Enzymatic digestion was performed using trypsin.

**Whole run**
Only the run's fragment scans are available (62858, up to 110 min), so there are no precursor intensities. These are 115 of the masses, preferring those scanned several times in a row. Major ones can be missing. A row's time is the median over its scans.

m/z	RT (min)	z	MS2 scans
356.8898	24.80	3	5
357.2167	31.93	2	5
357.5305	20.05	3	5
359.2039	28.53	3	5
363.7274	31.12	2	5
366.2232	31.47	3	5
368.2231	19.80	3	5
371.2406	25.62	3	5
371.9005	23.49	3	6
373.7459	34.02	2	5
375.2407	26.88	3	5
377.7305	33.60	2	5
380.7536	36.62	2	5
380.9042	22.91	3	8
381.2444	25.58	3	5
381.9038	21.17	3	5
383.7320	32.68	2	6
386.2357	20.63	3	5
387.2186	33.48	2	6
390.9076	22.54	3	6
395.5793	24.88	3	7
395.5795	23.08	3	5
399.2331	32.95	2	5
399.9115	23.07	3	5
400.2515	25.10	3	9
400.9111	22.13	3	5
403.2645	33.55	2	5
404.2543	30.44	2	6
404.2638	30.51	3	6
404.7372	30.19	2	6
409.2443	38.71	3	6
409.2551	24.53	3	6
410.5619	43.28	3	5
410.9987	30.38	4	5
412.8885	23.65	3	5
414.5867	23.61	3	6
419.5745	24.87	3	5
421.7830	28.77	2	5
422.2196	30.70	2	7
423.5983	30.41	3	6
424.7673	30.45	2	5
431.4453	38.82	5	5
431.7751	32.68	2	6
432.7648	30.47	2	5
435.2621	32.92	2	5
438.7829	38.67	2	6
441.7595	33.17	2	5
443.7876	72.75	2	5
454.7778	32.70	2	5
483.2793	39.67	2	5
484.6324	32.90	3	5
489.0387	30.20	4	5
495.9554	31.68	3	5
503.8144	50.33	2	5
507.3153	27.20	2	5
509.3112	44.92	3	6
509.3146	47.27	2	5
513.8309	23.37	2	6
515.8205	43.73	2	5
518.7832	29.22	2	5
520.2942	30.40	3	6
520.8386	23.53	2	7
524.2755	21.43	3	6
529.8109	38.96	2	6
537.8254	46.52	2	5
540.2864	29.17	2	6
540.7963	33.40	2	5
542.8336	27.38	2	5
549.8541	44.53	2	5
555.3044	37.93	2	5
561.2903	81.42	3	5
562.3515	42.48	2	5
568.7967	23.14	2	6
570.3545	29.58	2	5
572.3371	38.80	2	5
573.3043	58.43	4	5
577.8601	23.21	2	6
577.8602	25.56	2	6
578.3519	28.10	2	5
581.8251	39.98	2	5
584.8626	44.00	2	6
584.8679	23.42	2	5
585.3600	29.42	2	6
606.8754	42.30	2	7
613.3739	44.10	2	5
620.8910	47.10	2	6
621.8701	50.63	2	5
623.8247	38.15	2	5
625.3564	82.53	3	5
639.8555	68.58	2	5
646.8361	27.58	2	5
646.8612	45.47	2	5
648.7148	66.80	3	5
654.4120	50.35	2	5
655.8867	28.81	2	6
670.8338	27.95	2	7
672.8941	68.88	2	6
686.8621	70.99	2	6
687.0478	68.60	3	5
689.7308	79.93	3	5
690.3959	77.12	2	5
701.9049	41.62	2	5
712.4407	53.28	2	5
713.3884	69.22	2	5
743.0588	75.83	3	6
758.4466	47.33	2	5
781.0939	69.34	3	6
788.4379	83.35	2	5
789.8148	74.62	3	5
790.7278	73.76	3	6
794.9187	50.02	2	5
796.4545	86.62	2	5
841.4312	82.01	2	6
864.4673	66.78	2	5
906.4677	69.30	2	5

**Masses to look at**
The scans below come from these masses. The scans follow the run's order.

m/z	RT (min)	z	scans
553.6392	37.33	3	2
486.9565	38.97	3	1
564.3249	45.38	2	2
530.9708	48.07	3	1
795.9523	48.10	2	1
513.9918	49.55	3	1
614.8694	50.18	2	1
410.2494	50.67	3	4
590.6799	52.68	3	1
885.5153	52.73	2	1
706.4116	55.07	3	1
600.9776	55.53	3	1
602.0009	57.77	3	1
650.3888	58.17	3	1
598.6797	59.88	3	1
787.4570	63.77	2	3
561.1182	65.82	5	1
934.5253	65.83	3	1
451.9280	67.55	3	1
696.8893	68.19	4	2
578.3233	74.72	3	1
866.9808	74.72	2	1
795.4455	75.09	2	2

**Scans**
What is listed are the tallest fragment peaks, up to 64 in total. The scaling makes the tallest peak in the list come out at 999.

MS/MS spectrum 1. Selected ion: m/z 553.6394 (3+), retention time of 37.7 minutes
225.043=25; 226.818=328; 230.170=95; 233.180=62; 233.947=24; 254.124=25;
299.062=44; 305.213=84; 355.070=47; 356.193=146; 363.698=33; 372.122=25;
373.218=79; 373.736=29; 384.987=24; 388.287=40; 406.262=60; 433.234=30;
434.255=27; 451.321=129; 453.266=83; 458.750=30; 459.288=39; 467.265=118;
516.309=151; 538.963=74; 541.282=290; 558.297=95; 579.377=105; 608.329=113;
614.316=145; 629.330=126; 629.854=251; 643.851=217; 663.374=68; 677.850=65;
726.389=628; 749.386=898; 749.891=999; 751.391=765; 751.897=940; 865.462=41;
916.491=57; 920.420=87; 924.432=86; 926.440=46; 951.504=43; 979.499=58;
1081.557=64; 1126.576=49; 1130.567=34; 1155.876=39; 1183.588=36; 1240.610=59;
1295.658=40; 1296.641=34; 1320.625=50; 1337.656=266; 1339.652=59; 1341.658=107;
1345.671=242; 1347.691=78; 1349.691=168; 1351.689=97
Match: [+304.2071]-PGGFNRPAGGAPTR
Match confidence: 99%
Fragment annotation:
- 305.213: whole tag
- 356.193: y3-NH3
- 363.698: y8^2
- 373.218: y3
- 433.234: y9-NH3^2
- 458.750: b6-NH3^2
- 459.288: b2
- 467.265: b6^2
- 516.309: b3
- 558.297: y6
- 608.329: b10^2
- 629.330: y7
- 643.851: b11^2
- 663.374: b4
- 726.389: y8
- 865.462: y9-NH3
- 916.491: b6-NH3
- 979.499: y10-NH3
- 1126.576: y11-NH3
- 1183.588: y12-NH3
- 1240.610: y13-NH3

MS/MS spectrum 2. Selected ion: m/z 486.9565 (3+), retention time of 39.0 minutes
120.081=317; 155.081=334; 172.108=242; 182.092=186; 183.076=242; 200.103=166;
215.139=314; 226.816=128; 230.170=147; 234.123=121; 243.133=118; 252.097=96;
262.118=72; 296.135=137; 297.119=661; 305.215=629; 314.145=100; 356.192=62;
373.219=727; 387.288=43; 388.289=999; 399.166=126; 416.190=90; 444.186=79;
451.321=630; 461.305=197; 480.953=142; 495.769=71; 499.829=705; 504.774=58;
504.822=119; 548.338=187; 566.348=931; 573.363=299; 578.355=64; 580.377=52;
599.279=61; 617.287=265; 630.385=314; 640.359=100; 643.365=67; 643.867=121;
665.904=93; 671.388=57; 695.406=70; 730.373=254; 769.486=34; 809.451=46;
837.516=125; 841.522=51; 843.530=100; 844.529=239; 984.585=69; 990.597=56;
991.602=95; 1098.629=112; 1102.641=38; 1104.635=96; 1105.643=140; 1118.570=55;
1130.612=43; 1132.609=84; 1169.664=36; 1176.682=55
Match: QANFK[+304.2071]DK[+304.2071]
Match confidence: 99%
Fragment annotation:
- 120.081: immonium F
- 172.108: a2
- 182.092: b2-H2O
- 183.076: b2-NH3
- 200.103: b2
- 234.123: NF-CO internal
- 262.118: NF internal
- 296.135: b3-H2O
- 297.119: b3-NH3
- 305.215: whole tag
- 314.145: b3
- 444.186: b4-NH3
- 451.321: y1
- 480.953: p-H2O^3
- 495.769: b6-H2O^2
- 499.829: y3^2
- 504.774: b6^2
- 548.338: y2-H2O
- 566.348: y2
- 573.363: y4^2
- 580.377: FK[+304.2071] internal
- 630.385: y5^2
- 665.904: y6^2
- 695.406: FK[+304.2071]D internal
- 809.451: NFK[+304.2071]D internal

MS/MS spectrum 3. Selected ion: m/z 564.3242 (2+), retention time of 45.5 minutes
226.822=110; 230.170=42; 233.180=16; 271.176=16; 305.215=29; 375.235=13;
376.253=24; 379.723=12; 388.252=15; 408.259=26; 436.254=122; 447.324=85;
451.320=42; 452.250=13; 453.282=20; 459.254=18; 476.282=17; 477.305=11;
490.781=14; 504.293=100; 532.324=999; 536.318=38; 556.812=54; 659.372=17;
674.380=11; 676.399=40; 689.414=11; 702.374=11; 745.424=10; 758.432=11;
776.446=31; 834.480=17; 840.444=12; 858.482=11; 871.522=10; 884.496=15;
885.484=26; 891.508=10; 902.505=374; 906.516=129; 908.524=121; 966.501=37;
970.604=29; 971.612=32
Match: [+304.2071]-M[+15.9949]ISTSLR
Match confidence: 90%
Fragment annotation:
- 271.176: y2-NH3
- 305.215: whole tag
- 375.235: y3
- 452.250: b1
- 459.254: y4-NH3
- 476.282: y4
- 532.324: p-CH4SO^2
- 659.372: y6-NH3
- 676.399: y6
- 689.414: b4-CH4SO
- 776.446: b5-CH4SO
- 840.444: b5

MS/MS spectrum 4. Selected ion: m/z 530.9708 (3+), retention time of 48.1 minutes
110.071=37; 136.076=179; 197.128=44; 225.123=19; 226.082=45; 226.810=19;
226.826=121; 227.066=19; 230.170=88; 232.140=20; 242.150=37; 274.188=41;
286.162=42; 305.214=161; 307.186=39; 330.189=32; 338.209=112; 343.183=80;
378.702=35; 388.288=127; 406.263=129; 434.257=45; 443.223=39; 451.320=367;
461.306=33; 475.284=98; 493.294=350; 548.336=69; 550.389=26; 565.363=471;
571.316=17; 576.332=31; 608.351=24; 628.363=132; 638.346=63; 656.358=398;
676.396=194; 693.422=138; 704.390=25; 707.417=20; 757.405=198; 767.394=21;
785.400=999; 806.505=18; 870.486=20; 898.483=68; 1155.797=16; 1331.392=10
Match: [+304.2071]-TSYEIQNK[+304.2071]
Match confidence: 99%
Fragment annotation:
- 136.076: immonium Y
- 242.150: IQ internal
- 305.214: whole tag
- 406.263: b1
- 451.320: y1
- 475.284: b2-H2O
- 493.294: b2
- 548.336: y2-NH3
- 565.363: y2
- 628.363: a3
- 638.346: b3-H2O
- 656.358: b3
- 676.396: y3-NH3
- 693.422: y3
- 757.405: a4
- 767.394: b4-H2O
- 785.400: b4
- 806.505: y4
- 870.486: a5
- 898.483: b5

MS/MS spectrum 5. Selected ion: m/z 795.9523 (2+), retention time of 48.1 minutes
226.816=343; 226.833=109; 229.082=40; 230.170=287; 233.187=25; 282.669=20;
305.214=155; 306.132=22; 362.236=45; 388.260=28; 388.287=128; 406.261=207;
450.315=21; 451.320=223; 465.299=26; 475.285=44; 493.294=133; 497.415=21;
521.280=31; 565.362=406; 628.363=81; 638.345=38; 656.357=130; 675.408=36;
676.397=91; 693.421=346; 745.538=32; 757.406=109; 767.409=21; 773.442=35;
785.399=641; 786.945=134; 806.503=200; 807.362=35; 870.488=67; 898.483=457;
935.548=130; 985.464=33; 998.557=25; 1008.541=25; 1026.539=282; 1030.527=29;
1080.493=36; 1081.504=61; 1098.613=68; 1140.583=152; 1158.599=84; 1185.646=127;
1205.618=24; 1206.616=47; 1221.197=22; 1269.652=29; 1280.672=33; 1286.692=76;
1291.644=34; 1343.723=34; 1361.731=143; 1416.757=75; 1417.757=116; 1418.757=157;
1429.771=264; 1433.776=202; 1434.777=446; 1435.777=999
Same neutral mass as scan 4, in a different charge state and at about the same time. The peaks in common include that scan's b2, b3, b4, b5, y1, y2, y3 and y4.
Match: [+304.2071]-TSYEIQNK[+304.2071]
Match confidence: 99%
Fragment annotation:
- 305.214: whole tag
- 406.261: b1
- 451.320: y1
- 465.299: a2
- 475.285: b2-H2O
- 493.294: b2
- 565.362: y2
- 628.363: a3
- 638.345: b3-H2O
- 656.357: b3
- 675.408: y3-H2O
- 676.397: y3-NH3
- 693.421: y3
- 757.406: a4
- 785.399: b4
- 786.945: p-H2O^2
- 806.503: y4
- 870.488: a5
- 898.483: b5
- 935.548: y5
- 1026.539: b6
- 1098.613: y6
- 1140.583: b7
- 1185.646: y7

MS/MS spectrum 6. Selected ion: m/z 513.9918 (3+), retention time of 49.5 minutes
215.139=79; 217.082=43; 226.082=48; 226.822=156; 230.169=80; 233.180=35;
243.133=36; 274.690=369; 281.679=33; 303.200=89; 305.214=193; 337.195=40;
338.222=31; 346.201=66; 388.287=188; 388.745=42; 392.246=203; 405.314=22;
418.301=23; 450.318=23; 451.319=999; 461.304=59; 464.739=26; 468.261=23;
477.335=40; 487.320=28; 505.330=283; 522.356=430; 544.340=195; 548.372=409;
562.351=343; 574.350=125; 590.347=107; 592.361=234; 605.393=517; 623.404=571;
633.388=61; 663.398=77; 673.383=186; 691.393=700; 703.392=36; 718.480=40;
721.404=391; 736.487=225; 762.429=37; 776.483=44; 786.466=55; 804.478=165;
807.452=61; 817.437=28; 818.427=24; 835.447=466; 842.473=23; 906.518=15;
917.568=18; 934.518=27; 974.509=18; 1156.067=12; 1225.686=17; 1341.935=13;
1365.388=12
Match: EK[+304.2071]EILTAK[+304.2071]
Match confidence: 99%
Fragment annotation:
- 215.139: LT internal
- 243.133: EI internal
- 281.679: b2^2
- 303.200: y3-H2O^2
- 305.214: whole tag
- 337.195: b3-H2O^2
- 346.201: b3^2
- 451.319: y1
- 505.330: y2-NH3
- 522.356: y2
- 544.340: b2-H2O
- 562.351: b2
- 605.393: y3-H2O
- 623.404: y3
- 663.398: a3
- 673.383: b3-H2O
- 691.393: b3
- 718.480: y4-H2O
- 736.487: y4
- 776.483: a4
- 786.466: b4-H2O
- 804.478: b4
- 917.568: b5

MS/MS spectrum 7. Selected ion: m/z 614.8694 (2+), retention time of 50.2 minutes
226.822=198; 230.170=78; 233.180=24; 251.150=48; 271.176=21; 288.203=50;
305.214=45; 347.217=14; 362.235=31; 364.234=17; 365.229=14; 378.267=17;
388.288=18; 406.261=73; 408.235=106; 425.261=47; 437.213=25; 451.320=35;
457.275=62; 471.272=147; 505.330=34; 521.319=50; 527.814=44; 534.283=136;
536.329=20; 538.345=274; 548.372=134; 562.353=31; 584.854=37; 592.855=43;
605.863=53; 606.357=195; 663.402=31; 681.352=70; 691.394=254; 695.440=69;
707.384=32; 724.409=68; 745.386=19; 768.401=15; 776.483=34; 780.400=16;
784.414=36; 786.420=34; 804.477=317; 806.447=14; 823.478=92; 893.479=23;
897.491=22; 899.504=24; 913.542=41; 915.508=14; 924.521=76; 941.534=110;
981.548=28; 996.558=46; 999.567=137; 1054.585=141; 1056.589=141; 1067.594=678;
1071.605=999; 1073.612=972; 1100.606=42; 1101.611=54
Match: [+304.2071]-TVGELHLR
Match confidence: 99%
Fragment annotation:
- 271.176: y2-NH3
- 288.203: y2
- 305.214: whole tag
- 364.234: LHL internal
- 378.267: a1
- 406.261: b1
- 408.235: y3-NH3
- 425.261: y3
- 437.213: GELH internal
- 471.272: b6^2
- 505.330: b2
- 521.319: y4-NH3
- 527.814: b7^2
- 538.345: y4
- 562.353: b3
- 605.863: p-H2O^2
- 606.357: p-NH3^2
- 663.402: a4
- 691.394: b4
- 707.384: y6-NH3
- 724.409: y6
- 776.483: a5
- 804.477: b5
- 806.447: y7-NH3
- 823.478: y7
- 913.542: a6
- 941.534: b6

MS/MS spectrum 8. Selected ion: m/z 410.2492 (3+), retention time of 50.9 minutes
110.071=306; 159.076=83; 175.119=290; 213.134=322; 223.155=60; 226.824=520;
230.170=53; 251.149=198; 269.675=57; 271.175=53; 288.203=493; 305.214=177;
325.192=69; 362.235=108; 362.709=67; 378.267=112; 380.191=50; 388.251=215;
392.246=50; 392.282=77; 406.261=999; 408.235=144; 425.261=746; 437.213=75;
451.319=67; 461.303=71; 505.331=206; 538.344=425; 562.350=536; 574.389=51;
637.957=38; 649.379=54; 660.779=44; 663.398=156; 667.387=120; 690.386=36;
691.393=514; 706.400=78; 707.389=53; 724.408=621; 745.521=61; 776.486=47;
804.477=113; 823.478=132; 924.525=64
Same neutral mass as scan 7, in a different charge state. Recurring here: that scan's b3, b4, b5, y2, y3, y4, y6 and y7.
Match: [+304.2071]-TVGELHLR
Match confidence: 99%
Fragment annotation:
- 110.071: immonium H
- 175.119: y1
- 213.134: y3^2
- 223.155: LH-CO internal
- 251.149: LH internal
- 269.675: y4^2
- 271.175: y2-NH3
- 288.203: y2
- 305.214: whole tag
- 325.192: y5-H2O^2
- 362.709: y6^2
- 378.267: a1
- 380.191: ELH internal
- 406.261: b1
- 408.235: y3-NH3
- 425.261: y3
- 437.213: GELH internal
- 505.331: b2
- 538.344: y4
- 562.350: b3
- 649.379: y5-H2O
- 663.398: a4
- 667.387: y5
- 691.393: b4
- 706.400: y6-H2O
- 707.389: y6-NH3
- 724.408: y6
- 776.486: a5
- 804.477: b5
- 823.478: y7

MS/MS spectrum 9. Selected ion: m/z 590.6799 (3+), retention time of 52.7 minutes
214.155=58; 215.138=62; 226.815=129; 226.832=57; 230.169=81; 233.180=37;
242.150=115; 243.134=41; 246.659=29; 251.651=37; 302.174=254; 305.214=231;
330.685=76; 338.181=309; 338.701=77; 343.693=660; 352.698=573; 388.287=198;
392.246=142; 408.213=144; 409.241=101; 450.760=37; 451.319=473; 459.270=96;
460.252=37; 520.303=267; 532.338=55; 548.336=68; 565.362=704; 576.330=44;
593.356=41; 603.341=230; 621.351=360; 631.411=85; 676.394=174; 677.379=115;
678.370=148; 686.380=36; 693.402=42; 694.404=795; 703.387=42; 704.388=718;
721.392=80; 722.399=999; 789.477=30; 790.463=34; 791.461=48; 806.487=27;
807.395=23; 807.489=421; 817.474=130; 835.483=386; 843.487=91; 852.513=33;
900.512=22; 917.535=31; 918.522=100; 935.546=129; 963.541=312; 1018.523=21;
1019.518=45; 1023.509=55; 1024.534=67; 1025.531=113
Match: [+304.2071]-SQTTIQIENK[+304.2071]
Match confidence: 99%
Fragment annotation:
- 214.155: IQ-CO internal
- 215.138: TI internal
- 242.150: IQ internal
- 243.134: IE internal
- 305.214: whole tag
- 338.701: y3-H2O^2
- 392.246: b1
- 451.319: y1
- 459.270: y5-H2O^2
- 520.303: b2
- 548.336: y2-NH3
- 565.362: y2
- 593.356: a3
- 603.341: b3-H2O
- 621.351: b3
- 676.394: y3-H2O
- 677.379: y3-NH3
- 694.404: y3
- 704.388: b4-H2O
- 722.399: b4
- 789.477: y4-H2O
- 790.463: y4-NH3
- 807.489: y4
- 817.474: b5-H2O
- 835.483: b5
- 917.535: y5-H2O
- 918.522: y5-NH3
- 935.546: y5
- 963.541: b6

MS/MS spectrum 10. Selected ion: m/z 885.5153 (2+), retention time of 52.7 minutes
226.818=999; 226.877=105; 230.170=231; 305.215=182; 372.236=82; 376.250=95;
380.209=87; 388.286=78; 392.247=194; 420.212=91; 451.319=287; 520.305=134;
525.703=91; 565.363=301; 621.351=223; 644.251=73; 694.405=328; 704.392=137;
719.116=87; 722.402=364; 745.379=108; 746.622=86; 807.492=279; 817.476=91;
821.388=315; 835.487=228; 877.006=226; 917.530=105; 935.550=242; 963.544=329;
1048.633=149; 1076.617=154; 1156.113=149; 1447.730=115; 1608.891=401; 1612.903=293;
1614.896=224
The same neutral mass as scan 9, in a different charge state and at about the same time. The peaks in common include that scan's b4, b5, b6, y1, y2, y3, y4 and y5.
Match: [+304.2071]-SQTTIQIENK[+304.2071]
Match confidence: 99%
Fragment annotation:
- 305.215: whole tag
- 392.247: b1
- 451.319: y1
- 520.305: b2
- 565.363: y2
- 621.351: b3
- 694.405: y3
- 704.392: b4-H2O
- 722.402: b4
- 807.492: y4
- 817.476: b5-H2O
- 835.487: b5
- 877.006: p-NH3^2
- 917.530: y5-H2O
- 935.550: y5
- 963.544: b6
- 1048.633: y6
- 1076.617: b7

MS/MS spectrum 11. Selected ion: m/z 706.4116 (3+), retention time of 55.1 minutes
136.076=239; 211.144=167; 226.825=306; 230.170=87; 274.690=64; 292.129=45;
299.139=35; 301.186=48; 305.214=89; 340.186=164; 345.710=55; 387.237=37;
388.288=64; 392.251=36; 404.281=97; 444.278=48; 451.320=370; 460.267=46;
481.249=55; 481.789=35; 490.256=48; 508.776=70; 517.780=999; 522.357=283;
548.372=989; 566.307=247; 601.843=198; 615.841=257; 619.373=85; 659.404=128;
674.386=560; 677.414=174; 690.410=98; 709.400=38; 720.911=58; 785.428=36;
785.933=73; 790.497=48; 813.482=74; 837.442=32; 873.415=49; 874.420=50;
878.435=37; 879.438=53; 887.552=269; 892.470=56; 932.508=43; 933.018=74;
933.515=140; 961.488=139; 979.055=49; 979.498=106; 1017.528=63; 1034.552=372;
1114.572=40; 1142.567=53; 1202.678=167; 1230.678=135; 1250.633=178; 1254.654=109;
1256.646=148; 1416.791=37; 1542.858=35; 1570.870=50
Match: [+304.2071]-RVGNSTDPVPLEPK[+304.2071]
Match confidence: 99%
Fragment annotation:
- 211.144: PL internal
- 274.690: y2^2
- 305.214: whole tag
- 340.186: PLE internal
- 387.237: y4-NH3^2
- 444.278: y5^2
- 451.320: y1
- 460.267: b6^2
- 508.776: b7-H2O^2
- 517.780: b7^2
- 548.372: y2
- 566.307: b8^2
- 615.841: b9^2
- 659.404: y3-H2O
- 677.414: y3
- 720.911: b11^2
- 785.428: b12^2
- 790.497: y4
- 887.552: y5
- 1017.528: b7-NH3
- 1034.552: b7
- 1114.572: b8-NH3
- 1202.678: a9
- 1230.678: b9

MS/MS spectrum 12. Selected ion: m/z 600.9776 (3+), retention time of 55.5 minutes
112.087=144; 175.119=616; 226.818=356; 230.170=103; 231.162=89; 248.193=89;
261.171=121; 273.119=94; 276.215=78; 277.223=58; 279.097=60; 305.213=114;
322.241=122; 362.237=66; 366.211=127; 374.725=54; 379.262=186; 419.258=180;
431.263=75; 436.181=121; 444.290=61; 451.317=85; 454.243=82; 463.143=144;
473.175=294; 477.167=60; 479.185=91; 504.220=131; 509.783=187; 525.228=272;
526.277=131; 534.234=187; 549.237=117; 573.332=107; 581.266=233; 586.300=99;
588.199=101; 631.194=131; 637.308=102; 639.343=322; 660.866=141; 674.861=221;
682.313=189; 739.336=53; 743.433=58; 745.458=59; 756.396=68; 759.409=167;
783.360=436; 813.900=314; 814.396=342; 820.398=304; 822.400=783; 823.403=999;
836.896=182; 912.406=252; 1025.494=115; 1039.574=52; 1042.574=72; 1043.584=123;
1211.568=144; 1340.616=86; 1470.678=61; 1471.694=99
Match: [+304.2071]-REWLETTGAYDR
Match confidence: 99%
Fragment annotation:
- 112.087: immonium R-NH3
- 175.119: y1
- 231.162: b1^2
- 273.119: y2-NH3
- 305.213: whole tag
- 436.181: y3-NH3
- 509.783: b5^2
- 573.332: b2-NH3
- 581.266: y5
- 639.343: b8^2
- 674.861: b9^2
- 682.313: y6
- 756.396: b10^2
- 759.409: b3-NH3
- 783.360: y7
- 813.900: b11^2
- 814.396: b11^2 13C
- 912.406: y8
- 1025.494: y9
- 1211.568: y10
- 1340.616: y11

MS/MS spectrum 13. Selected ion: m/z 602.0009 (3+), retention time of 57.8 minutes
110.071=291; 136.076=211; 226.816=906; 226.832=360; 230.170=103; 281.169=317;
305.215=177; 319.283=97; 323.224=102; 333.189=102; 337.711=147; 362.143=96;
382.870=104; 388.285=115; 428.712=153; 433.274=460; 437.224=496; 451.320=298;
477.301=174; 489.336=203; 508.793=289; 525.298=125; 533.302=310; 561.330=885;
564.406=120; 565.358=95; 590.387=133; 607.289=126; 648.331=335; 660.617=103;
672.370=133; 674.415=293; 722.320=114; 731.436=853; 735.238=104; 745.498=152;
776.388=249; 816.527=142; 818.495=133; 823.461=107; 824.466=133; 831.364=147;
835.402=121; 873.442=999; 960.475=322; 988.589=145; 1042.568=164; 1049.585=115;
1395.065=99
Match: [+304.2071]-QQLGLSPQDSLGTR
Match confidence: 99%
Fragment annotation:
- 305.215: whole tag
- 333.189: y3
- 428.712: y8-NH3^2
- 433.274: b1
- 437.224: y8^2
- 533.302: y5
- 561.330: b2
- 648.331: y6
- 674.415: b3
- 731.436: b4
- 776.388: y7
- 873.442: y8
- 960.475: y9

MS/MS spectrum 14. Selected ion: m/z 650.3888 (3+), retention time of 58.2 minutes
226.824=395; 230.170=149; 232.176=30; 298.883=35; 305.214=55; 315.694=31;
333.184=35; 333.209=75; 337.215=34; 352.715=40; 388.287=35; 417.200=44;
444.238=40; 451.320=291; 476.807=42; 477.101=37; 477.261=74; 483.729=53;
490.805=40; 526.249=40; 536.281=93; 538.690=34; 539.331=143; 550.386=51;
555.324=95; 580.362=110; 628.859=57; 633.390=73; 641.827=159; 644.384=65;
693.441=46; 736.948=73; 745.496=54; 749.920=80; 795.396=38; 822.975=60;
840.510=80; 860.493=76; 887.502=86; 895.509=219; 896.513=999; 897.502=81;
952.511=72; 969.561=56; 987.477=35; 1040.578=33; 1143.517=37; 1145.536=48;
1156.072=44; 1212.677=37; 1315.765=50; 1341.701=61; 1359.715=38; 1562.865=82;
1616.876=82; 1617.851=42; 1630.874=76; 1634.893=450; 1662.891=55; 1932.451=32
Match: [+304.2071]-GDK[+304.2071]AEFIEK[+304.2071]
Match confidence: 99%
Fragment annotation:
- 305.214: whole tag
- 451.320: y1
- 477.261: b2
- 490.805: b4^2
- 555.324: b5^2
- 580.362: y2
- 628.859: b6^2
- 644.384: p-H2O^3
- 693.441: y3
- 736.948: y7^2
- 749.920: b8^2
- 840.510: y4
- 969.561: y5
- 1040.578: y6

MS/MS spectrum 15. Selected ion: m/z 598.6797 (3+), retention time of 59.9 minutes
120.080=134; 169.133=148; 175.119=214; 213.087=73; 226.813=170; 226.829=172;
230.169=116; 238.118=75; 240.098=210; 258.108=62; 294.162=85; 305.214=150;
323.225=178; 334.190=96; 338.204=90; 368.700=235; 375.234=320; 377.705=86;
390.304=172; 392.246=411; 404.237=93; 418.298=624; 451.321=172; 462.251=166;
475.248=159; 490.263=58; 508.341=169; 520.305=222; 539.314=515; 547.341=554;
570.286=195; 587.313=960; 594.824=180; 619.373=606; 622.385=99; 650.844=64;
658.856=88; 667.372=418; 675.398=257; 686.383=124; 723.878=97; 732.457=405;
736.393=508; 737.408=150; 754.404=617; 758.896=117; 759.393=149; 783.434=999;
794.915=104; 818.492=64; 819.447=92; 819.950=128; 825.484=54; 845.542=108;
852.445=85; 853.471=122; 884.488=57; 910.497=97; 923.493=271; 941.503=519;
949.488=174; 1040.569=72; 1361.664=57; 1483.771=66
Match: [+304.2071]-SQVLLPDDNGK[+304.2071]
Match confidence: 99%
Fragment annotation:
- 305.214: whole tag
- 392.246: b1
- 451.321: y1
- 475.248: y6^2
- 508.341: y2
- 520.305: b2
- 619.373: b3
- 622.385: y3
- 732.457: b4
- 737.408: y4
- 845.542: b5
- 852.445: y5
- 949.488: y6
Apparently also in the isolation window: [+304.2071]-SFQSVGTPVPDTVR (3+), giving y1 175.119, y3 375.234, y4 490.263, b2 539.314, y5 587.313, b3 667.372, y6 686.383, b4 754.404, y7 783.434, b5 853.471, y8 884.488, b6 910.497, y9 941.503, y10 1040.569

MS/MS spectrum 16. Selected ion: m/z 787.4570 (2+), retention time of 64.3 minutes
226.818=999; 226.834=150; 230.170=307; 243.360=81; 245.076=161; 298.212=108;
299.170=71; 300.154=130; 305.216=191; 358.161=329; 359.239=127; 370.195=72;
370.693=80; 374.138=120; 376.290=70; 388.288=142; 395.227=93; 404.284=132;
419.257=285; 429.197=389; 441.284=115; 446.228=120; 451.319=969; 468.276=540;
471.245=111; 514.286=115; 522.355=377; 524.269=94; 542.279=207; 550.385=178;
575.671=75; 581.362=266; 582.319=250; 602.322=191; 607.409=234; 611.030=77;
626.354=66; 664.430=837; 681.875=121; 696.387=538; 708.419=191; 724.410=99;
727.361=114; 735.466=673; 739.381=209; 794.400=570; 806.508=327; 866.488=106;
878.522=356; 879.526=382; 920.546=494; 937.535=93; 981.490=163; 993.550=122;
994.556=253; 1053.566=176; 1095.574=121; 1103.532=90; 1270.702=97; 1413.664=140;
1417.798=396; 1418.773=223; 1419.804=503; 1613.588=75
Match: [+304.2071]-YLDGLADAK[+304.2071]
Match confidence: 99%
Fragment annotation:
- 300.154: LAD internal
- 305.216: whole tag
- 451.319: y1
- 468.276: b1
- 522.355: y2
- 581.362: b2
- 696.387: b3
- 708.419: y4
- 866.488: b5
- 878.522: y6
- 879.526: y6 13C
- 937.535: b6
- 993.550: y7
Apparently also in the isolation window: [+304.2071]-NYPDPM[+15.9949]EVLNQHGADALR (3+), giving y3 359.239, b2 582.319, y6 602.322, y7 739.381, b4 794.400

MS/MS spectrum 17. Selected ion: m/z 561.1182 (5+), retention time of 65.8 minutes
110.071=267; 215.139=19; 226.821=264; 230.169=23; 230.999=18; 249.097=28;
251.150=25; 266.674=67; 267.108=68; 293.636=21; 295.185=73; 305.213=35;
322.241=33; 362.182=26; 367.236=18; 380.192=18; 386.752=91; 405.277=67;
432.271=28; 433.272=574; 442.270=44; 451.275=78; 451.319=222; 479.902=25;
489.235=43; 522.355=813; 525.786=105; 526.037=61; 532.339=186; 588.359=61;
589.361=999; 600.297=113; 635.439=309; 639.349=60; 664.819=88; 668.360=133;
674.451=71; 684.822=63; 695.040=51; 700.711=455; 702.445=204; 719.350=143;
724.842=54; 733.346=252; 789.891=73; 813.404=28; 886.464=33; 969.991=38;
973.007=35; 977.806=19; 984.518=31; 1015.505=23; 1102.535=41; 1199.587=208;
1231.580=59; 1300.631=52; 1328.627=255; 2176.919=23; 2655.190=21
Match: [+304.2071]-QVGIPSELRTEGLTDEHIAK[+304.2071]
Match confidence: 99%
Fragment annotation:
- 110.071: immonium H
- 215.139: LT internal
- 249.097: EH-H2O internal
- 251.150: HI internal
- 267.108: EH internal
- 305.213: whole tag
- 362.182: EHI-H2O internal
- 380.192: EHI internal
- 386.752: y4^2
- 405.277: a1
- 433.272: b1
- 442.270: y5-H2O^2
- 451.275: y5^2
- 451.319: y1
- 522.355: y2
- 532.339: b2
- 589.361: b3
- 635.439: y3
- 639.349: y14^3
- 668.360: y15^3
- 674.451: a4
- 700.711: y16^3
- 702.445: b4

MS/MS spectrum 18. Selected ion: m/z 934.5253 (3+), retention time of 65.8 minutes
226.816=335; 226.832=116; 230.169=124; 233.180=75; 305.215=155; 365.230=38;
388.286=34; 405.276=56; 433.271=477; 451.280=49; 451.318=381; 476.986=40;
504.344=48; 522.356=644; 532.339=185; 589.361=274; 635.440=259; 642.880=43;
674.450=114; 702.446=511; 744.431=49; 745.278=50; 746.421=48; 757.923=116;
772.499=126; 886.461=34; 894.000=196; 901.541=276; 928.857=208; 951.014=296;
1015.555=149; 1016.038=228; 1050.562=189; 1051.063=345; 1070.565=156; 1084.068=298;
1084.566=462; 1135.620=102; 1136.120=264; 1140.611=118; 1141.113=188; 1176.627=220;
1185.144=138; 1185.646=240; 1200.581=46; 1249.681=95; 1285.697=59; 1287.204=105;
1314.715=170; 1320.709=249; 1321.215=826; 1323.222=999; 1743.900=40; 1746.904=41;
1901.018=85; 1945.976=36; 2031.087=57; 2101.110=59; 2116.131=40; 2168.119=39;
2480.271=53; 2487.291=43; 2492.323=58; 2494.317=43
Same neutral mass as scan 17, at another charge and at about the same time. The peaks in common include that scan's b1, b2, b3, b4, y1, y2, y3 and y5^2.
Match: [+304.2071]-QVGIPSELRTEGLTDEHIAK[+304.2071]
Match confidence: 99%
Fragment annotation:
- 305.215: whole tag
- 405.276: a1
- 433.271: b1
- 451.280: y5^2
- 451.318: y1
- 504.344: a2
- 522.356: y2
- 532.339: b2
- 589.361: b3
- 635.440: y3
- 642.880: b9^2
- 674.450: a4
- 702.446: b4
- 757.923: b11^2
- 772.499: y4
- 894.000: y13^2
- 901.541: y5
- 928.857: p-NH3^3
- 951.014: b15^2
- 1050.562: y16^2
- 1051.063: y16^2 13C
- 1084.068: b17^2
- 1084.566: b17^2 13C
- 1135.620: y18^2
- 1136.120: y18^2 13C
- 1140.611: b18^2
- 1141.113: b18^2 13C
- 1176.627: y19-NH3^2
- 1185.144: y19^2
- 1185.646: y19^2 13C
- 1901.018: b15

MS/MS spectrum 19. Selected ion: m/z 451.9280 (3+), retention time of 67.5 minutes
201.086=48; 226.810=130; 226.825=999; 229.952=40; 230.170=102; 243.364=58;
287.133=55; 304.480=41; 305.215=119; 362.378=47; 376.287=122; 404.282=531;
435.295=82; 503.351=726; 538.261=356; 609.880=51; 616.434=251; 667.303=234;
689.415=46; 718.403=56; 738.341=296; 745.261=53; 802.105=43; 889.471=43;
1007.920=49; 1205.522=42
Match: [+304.2071]-VVIAESFER
Match confidence: 99%
Fragment annotation:
- 201.086: AE internal
- 287.133: y2-NH3
- 305.215: whole tag
- 376.287: a1
- 404.282: b1
- 503.351: b2
- 538.261: y4
- 616.434: b3
- 667.303: y5
- 738.341: y6

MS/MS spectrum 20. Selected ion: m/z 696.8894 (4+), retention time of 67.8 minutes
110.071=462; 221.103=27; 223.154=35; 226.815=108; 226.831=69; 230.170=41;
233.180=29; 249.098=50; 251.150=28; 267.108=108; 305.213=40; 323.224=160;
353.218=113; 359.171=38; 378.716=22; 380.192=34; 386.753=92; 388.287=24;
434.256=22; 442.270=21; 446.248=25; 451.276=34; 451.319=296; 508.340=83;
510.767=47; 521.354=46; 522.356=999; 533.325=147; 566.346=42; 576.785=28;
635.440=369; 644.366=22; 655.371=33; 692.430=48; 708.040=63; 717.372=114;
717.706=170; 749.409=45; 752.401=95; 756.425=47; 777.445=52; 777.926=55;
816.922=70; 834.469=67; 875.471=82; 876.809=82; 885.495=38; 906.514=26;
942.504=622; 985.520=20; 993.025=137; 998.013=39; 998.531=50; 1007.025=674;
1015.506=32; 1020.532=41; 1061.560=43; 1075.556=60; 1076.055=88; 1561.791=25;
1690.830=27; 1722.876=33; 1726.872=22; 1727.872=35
Match: [+304.2071]-Q[-17.0265]VGIPSELRTEGLTDEHIAK[+304.2071]
Match confidence: 30%
Fragment annotation:
- 110.071: immonium H
- 223.154: HI-CO internal
- 249.098: EH-H2O internal
- 251.150: HI internal
- 267.108: EH internal
- 305.213: whole tag
- 380.192: EHI internal
- 386.753: y4^2
- 442.270: y5-H2O^2
- 451.276: y5^2
- 451.319: y1
- 522.356: y2
- 635.440: y3
- 644.366: y9^2
- 717.372: b17^3
- 717.706: b17^3 13C
- 749.409: b11^2
- 777.926: b12^2
- 834.469: b13^2
- 885.495: y13-NH3^2
- 942.504: b15^2
- 993.025: y15-H2O^2
- 998.013: b16-H2O^2
- 1007.025: b16^2
- 1075.556: b17^2
- 1076.055: b17^2 13C

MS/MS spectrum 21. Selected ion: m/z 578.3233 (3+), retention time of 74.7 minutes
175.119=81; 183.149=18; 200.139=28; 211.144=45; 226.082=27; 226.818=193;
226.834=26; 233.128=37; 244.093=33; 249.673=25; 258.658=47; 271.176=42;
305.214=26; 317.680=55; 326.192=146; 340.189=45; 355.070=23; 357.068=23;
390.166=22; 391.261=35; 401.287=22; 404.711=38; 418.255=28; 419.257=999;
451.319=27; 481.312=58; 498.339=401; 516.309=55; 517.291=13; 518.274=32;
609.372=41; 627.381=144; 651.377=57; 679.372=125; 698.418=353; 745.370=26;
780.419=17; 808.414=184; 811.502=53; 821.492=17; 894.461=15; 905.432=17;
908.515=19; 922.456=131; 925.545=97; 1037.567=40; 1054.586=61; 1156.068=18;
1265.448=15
Match: [+304.2071]-NPYENLAEPLIR
Match confidence: 99%
Fragment annotation:
- 175.119: y1
- 183.149: PL-CO internal
- 211.144: PL internal
- 226.082: EN-H2O internal
- 244.093: EN internal
- 249.673: y4^2
- 271.176: y2-NH3
- 305.214: whole tag
- 390.166: PYE internal
- 391.261: a1
- 401.287: y3
- 419.257: b1
- 481.312: y4-NH3
- 498.339: y4
- 516.309: b2
- 609.372: y5-H2O
- 627.381: y5
- 651.377: a3
- 679.372: b3
- 698.418: y6
- 780.419: a4
- 808.414: b4
- 811.502: y7
- 894.461: a5
- 905.432: b5-NH3
- 908.515: y8-NH3
- 922.456: b5
- 925.545: y8
- 1037.567: y9-NH3
- 1054.586: y9

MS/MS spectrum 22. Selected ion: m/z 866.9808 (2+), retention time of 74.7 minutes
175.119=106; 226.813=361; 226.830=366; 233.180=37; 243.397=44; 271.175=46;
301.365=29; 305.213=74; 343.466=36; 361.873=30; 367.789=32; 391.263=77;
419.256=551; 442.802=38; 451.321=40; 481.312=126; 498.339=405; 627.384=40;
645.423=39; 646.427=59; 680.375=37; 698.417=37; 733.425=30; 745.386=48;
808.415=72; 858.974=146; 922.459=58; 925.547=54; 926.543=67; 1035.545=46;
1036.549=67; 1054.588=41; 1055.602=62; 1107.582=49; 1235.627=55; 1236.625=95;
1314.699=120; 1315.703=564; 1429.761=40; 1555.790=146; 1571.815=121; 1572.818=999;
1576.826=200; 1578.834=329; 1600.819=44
Same neutral mass as scan 21, at another charge and at about the same time. Shared peaks include scan 21's b4, b5, y1, y4, y5, y6, y8 and y9.
Match: [+304.2071]-NPYENLAEPLIR
Match confidence: 99%
Fragment annotation:
- 175.119: y1
- 271.175: y2-NH3
- 305.213: whole tag
- 391.263: a1
- 419.256: b1
- 481.312: y4-NH3
- 498.339: y4
- 627.384: y5
- 698.417: y6
- 808.415: b4
- 922.459: b5
- 925.547: y8
- 1035.545: b6
- 1054.588: y9
- 1235.627: b8
- 1314.699: y11

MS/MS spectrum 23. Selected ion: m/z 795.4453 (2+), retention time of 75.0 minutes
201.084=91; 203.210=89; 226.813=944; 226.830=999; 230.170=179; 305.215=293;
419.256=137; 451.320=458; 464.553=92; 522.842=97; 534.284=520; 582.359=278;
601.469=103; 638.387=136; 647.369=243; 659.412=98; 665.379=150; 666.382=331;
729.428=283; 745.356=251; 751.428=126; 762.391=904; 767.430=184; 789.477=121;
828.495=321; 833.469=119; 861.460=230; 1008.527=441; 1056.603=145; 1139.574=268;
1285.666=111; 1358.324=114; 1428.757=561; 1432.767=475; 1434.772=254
Match: [+304.2071]-NDIDVFMK[+304.2071]
Match confidence: 99%
Fragment annotation:
- 305.215: whole tag
- 419.256: b1
- 451.320: y1
- 534.284: b2
- 582.359: y2
- 647.369: b3
- 729.428: y3
- 762.391: b4
- 828.495: y4
- 833.469: a5
- 861.460: b5
- 1008.527: b6
- 1056.603: y6
- 1139.574: b7

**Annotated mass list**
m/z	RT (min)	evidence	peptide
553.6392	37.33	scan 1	[+304.2071]-PGGFNRPAGGAPTR
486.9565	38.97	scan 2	QANFK[+304.2071]DK[+304.2071]
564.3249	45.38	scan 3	[+304.2071]-M[+15.9949]ISTSLR
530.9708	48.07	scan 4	[+304.2071]-TSYEIQNK[+304.2071]
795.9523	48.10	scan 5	[+304.2071]-TSYEIQNK[+304.2071]
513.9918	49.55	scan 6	EK[+304.2071]EILTAK[+304.2071]
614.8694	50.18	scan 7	[+304.2071]-TVGELHLR
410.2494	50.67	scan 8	[+304.2071]-TVGELHLR
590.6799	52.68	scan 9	[+304.2071]-SQTTIQIENK[+304.2071]
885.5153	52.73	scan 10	[+304.2071]-SQTTIQIENK[+304.2071]
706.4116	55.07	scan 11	[+304.2071]-RVGNSTDPVPLEPK[+304.2071]
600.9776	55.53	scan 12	[+304.2071]-REWLETTGAYDR
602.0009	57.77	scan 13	[+304.2071]-QQLGLSPQDSLGTR
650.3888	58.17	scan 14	[+304.2071]-GDK[+304.2071]AEFIEK[+304.2071]
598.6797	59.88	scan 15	[+304.2071]-SQVLLPDDNGK[+304.2071]
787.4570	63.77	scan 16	[+304.2071]-YLDGLADAK[+304.2071]
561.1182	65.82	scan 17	[+304.2071]-QVGIPSELRTEGLTDEHIAK[+304.2071]
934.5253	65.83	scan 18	[+304.2071]-QVGIPSELRTEGLTDEHIAK[+304.2071]
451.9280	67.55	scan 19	[+304.2071]-VVIAESFER
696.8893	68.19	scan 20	[+304.2071]-Q[-17.0265]VGIPSELRTEGLTDEHIAK[+304.2071] (only a guess)
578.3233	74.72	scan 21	[+304.2071]-NPYENLAEPLIR
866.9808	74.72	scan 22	[+304.2071]-NPYENLAEPLIR
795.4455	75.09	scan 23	[+304.2071]-NDIDVFMK[+304.2071]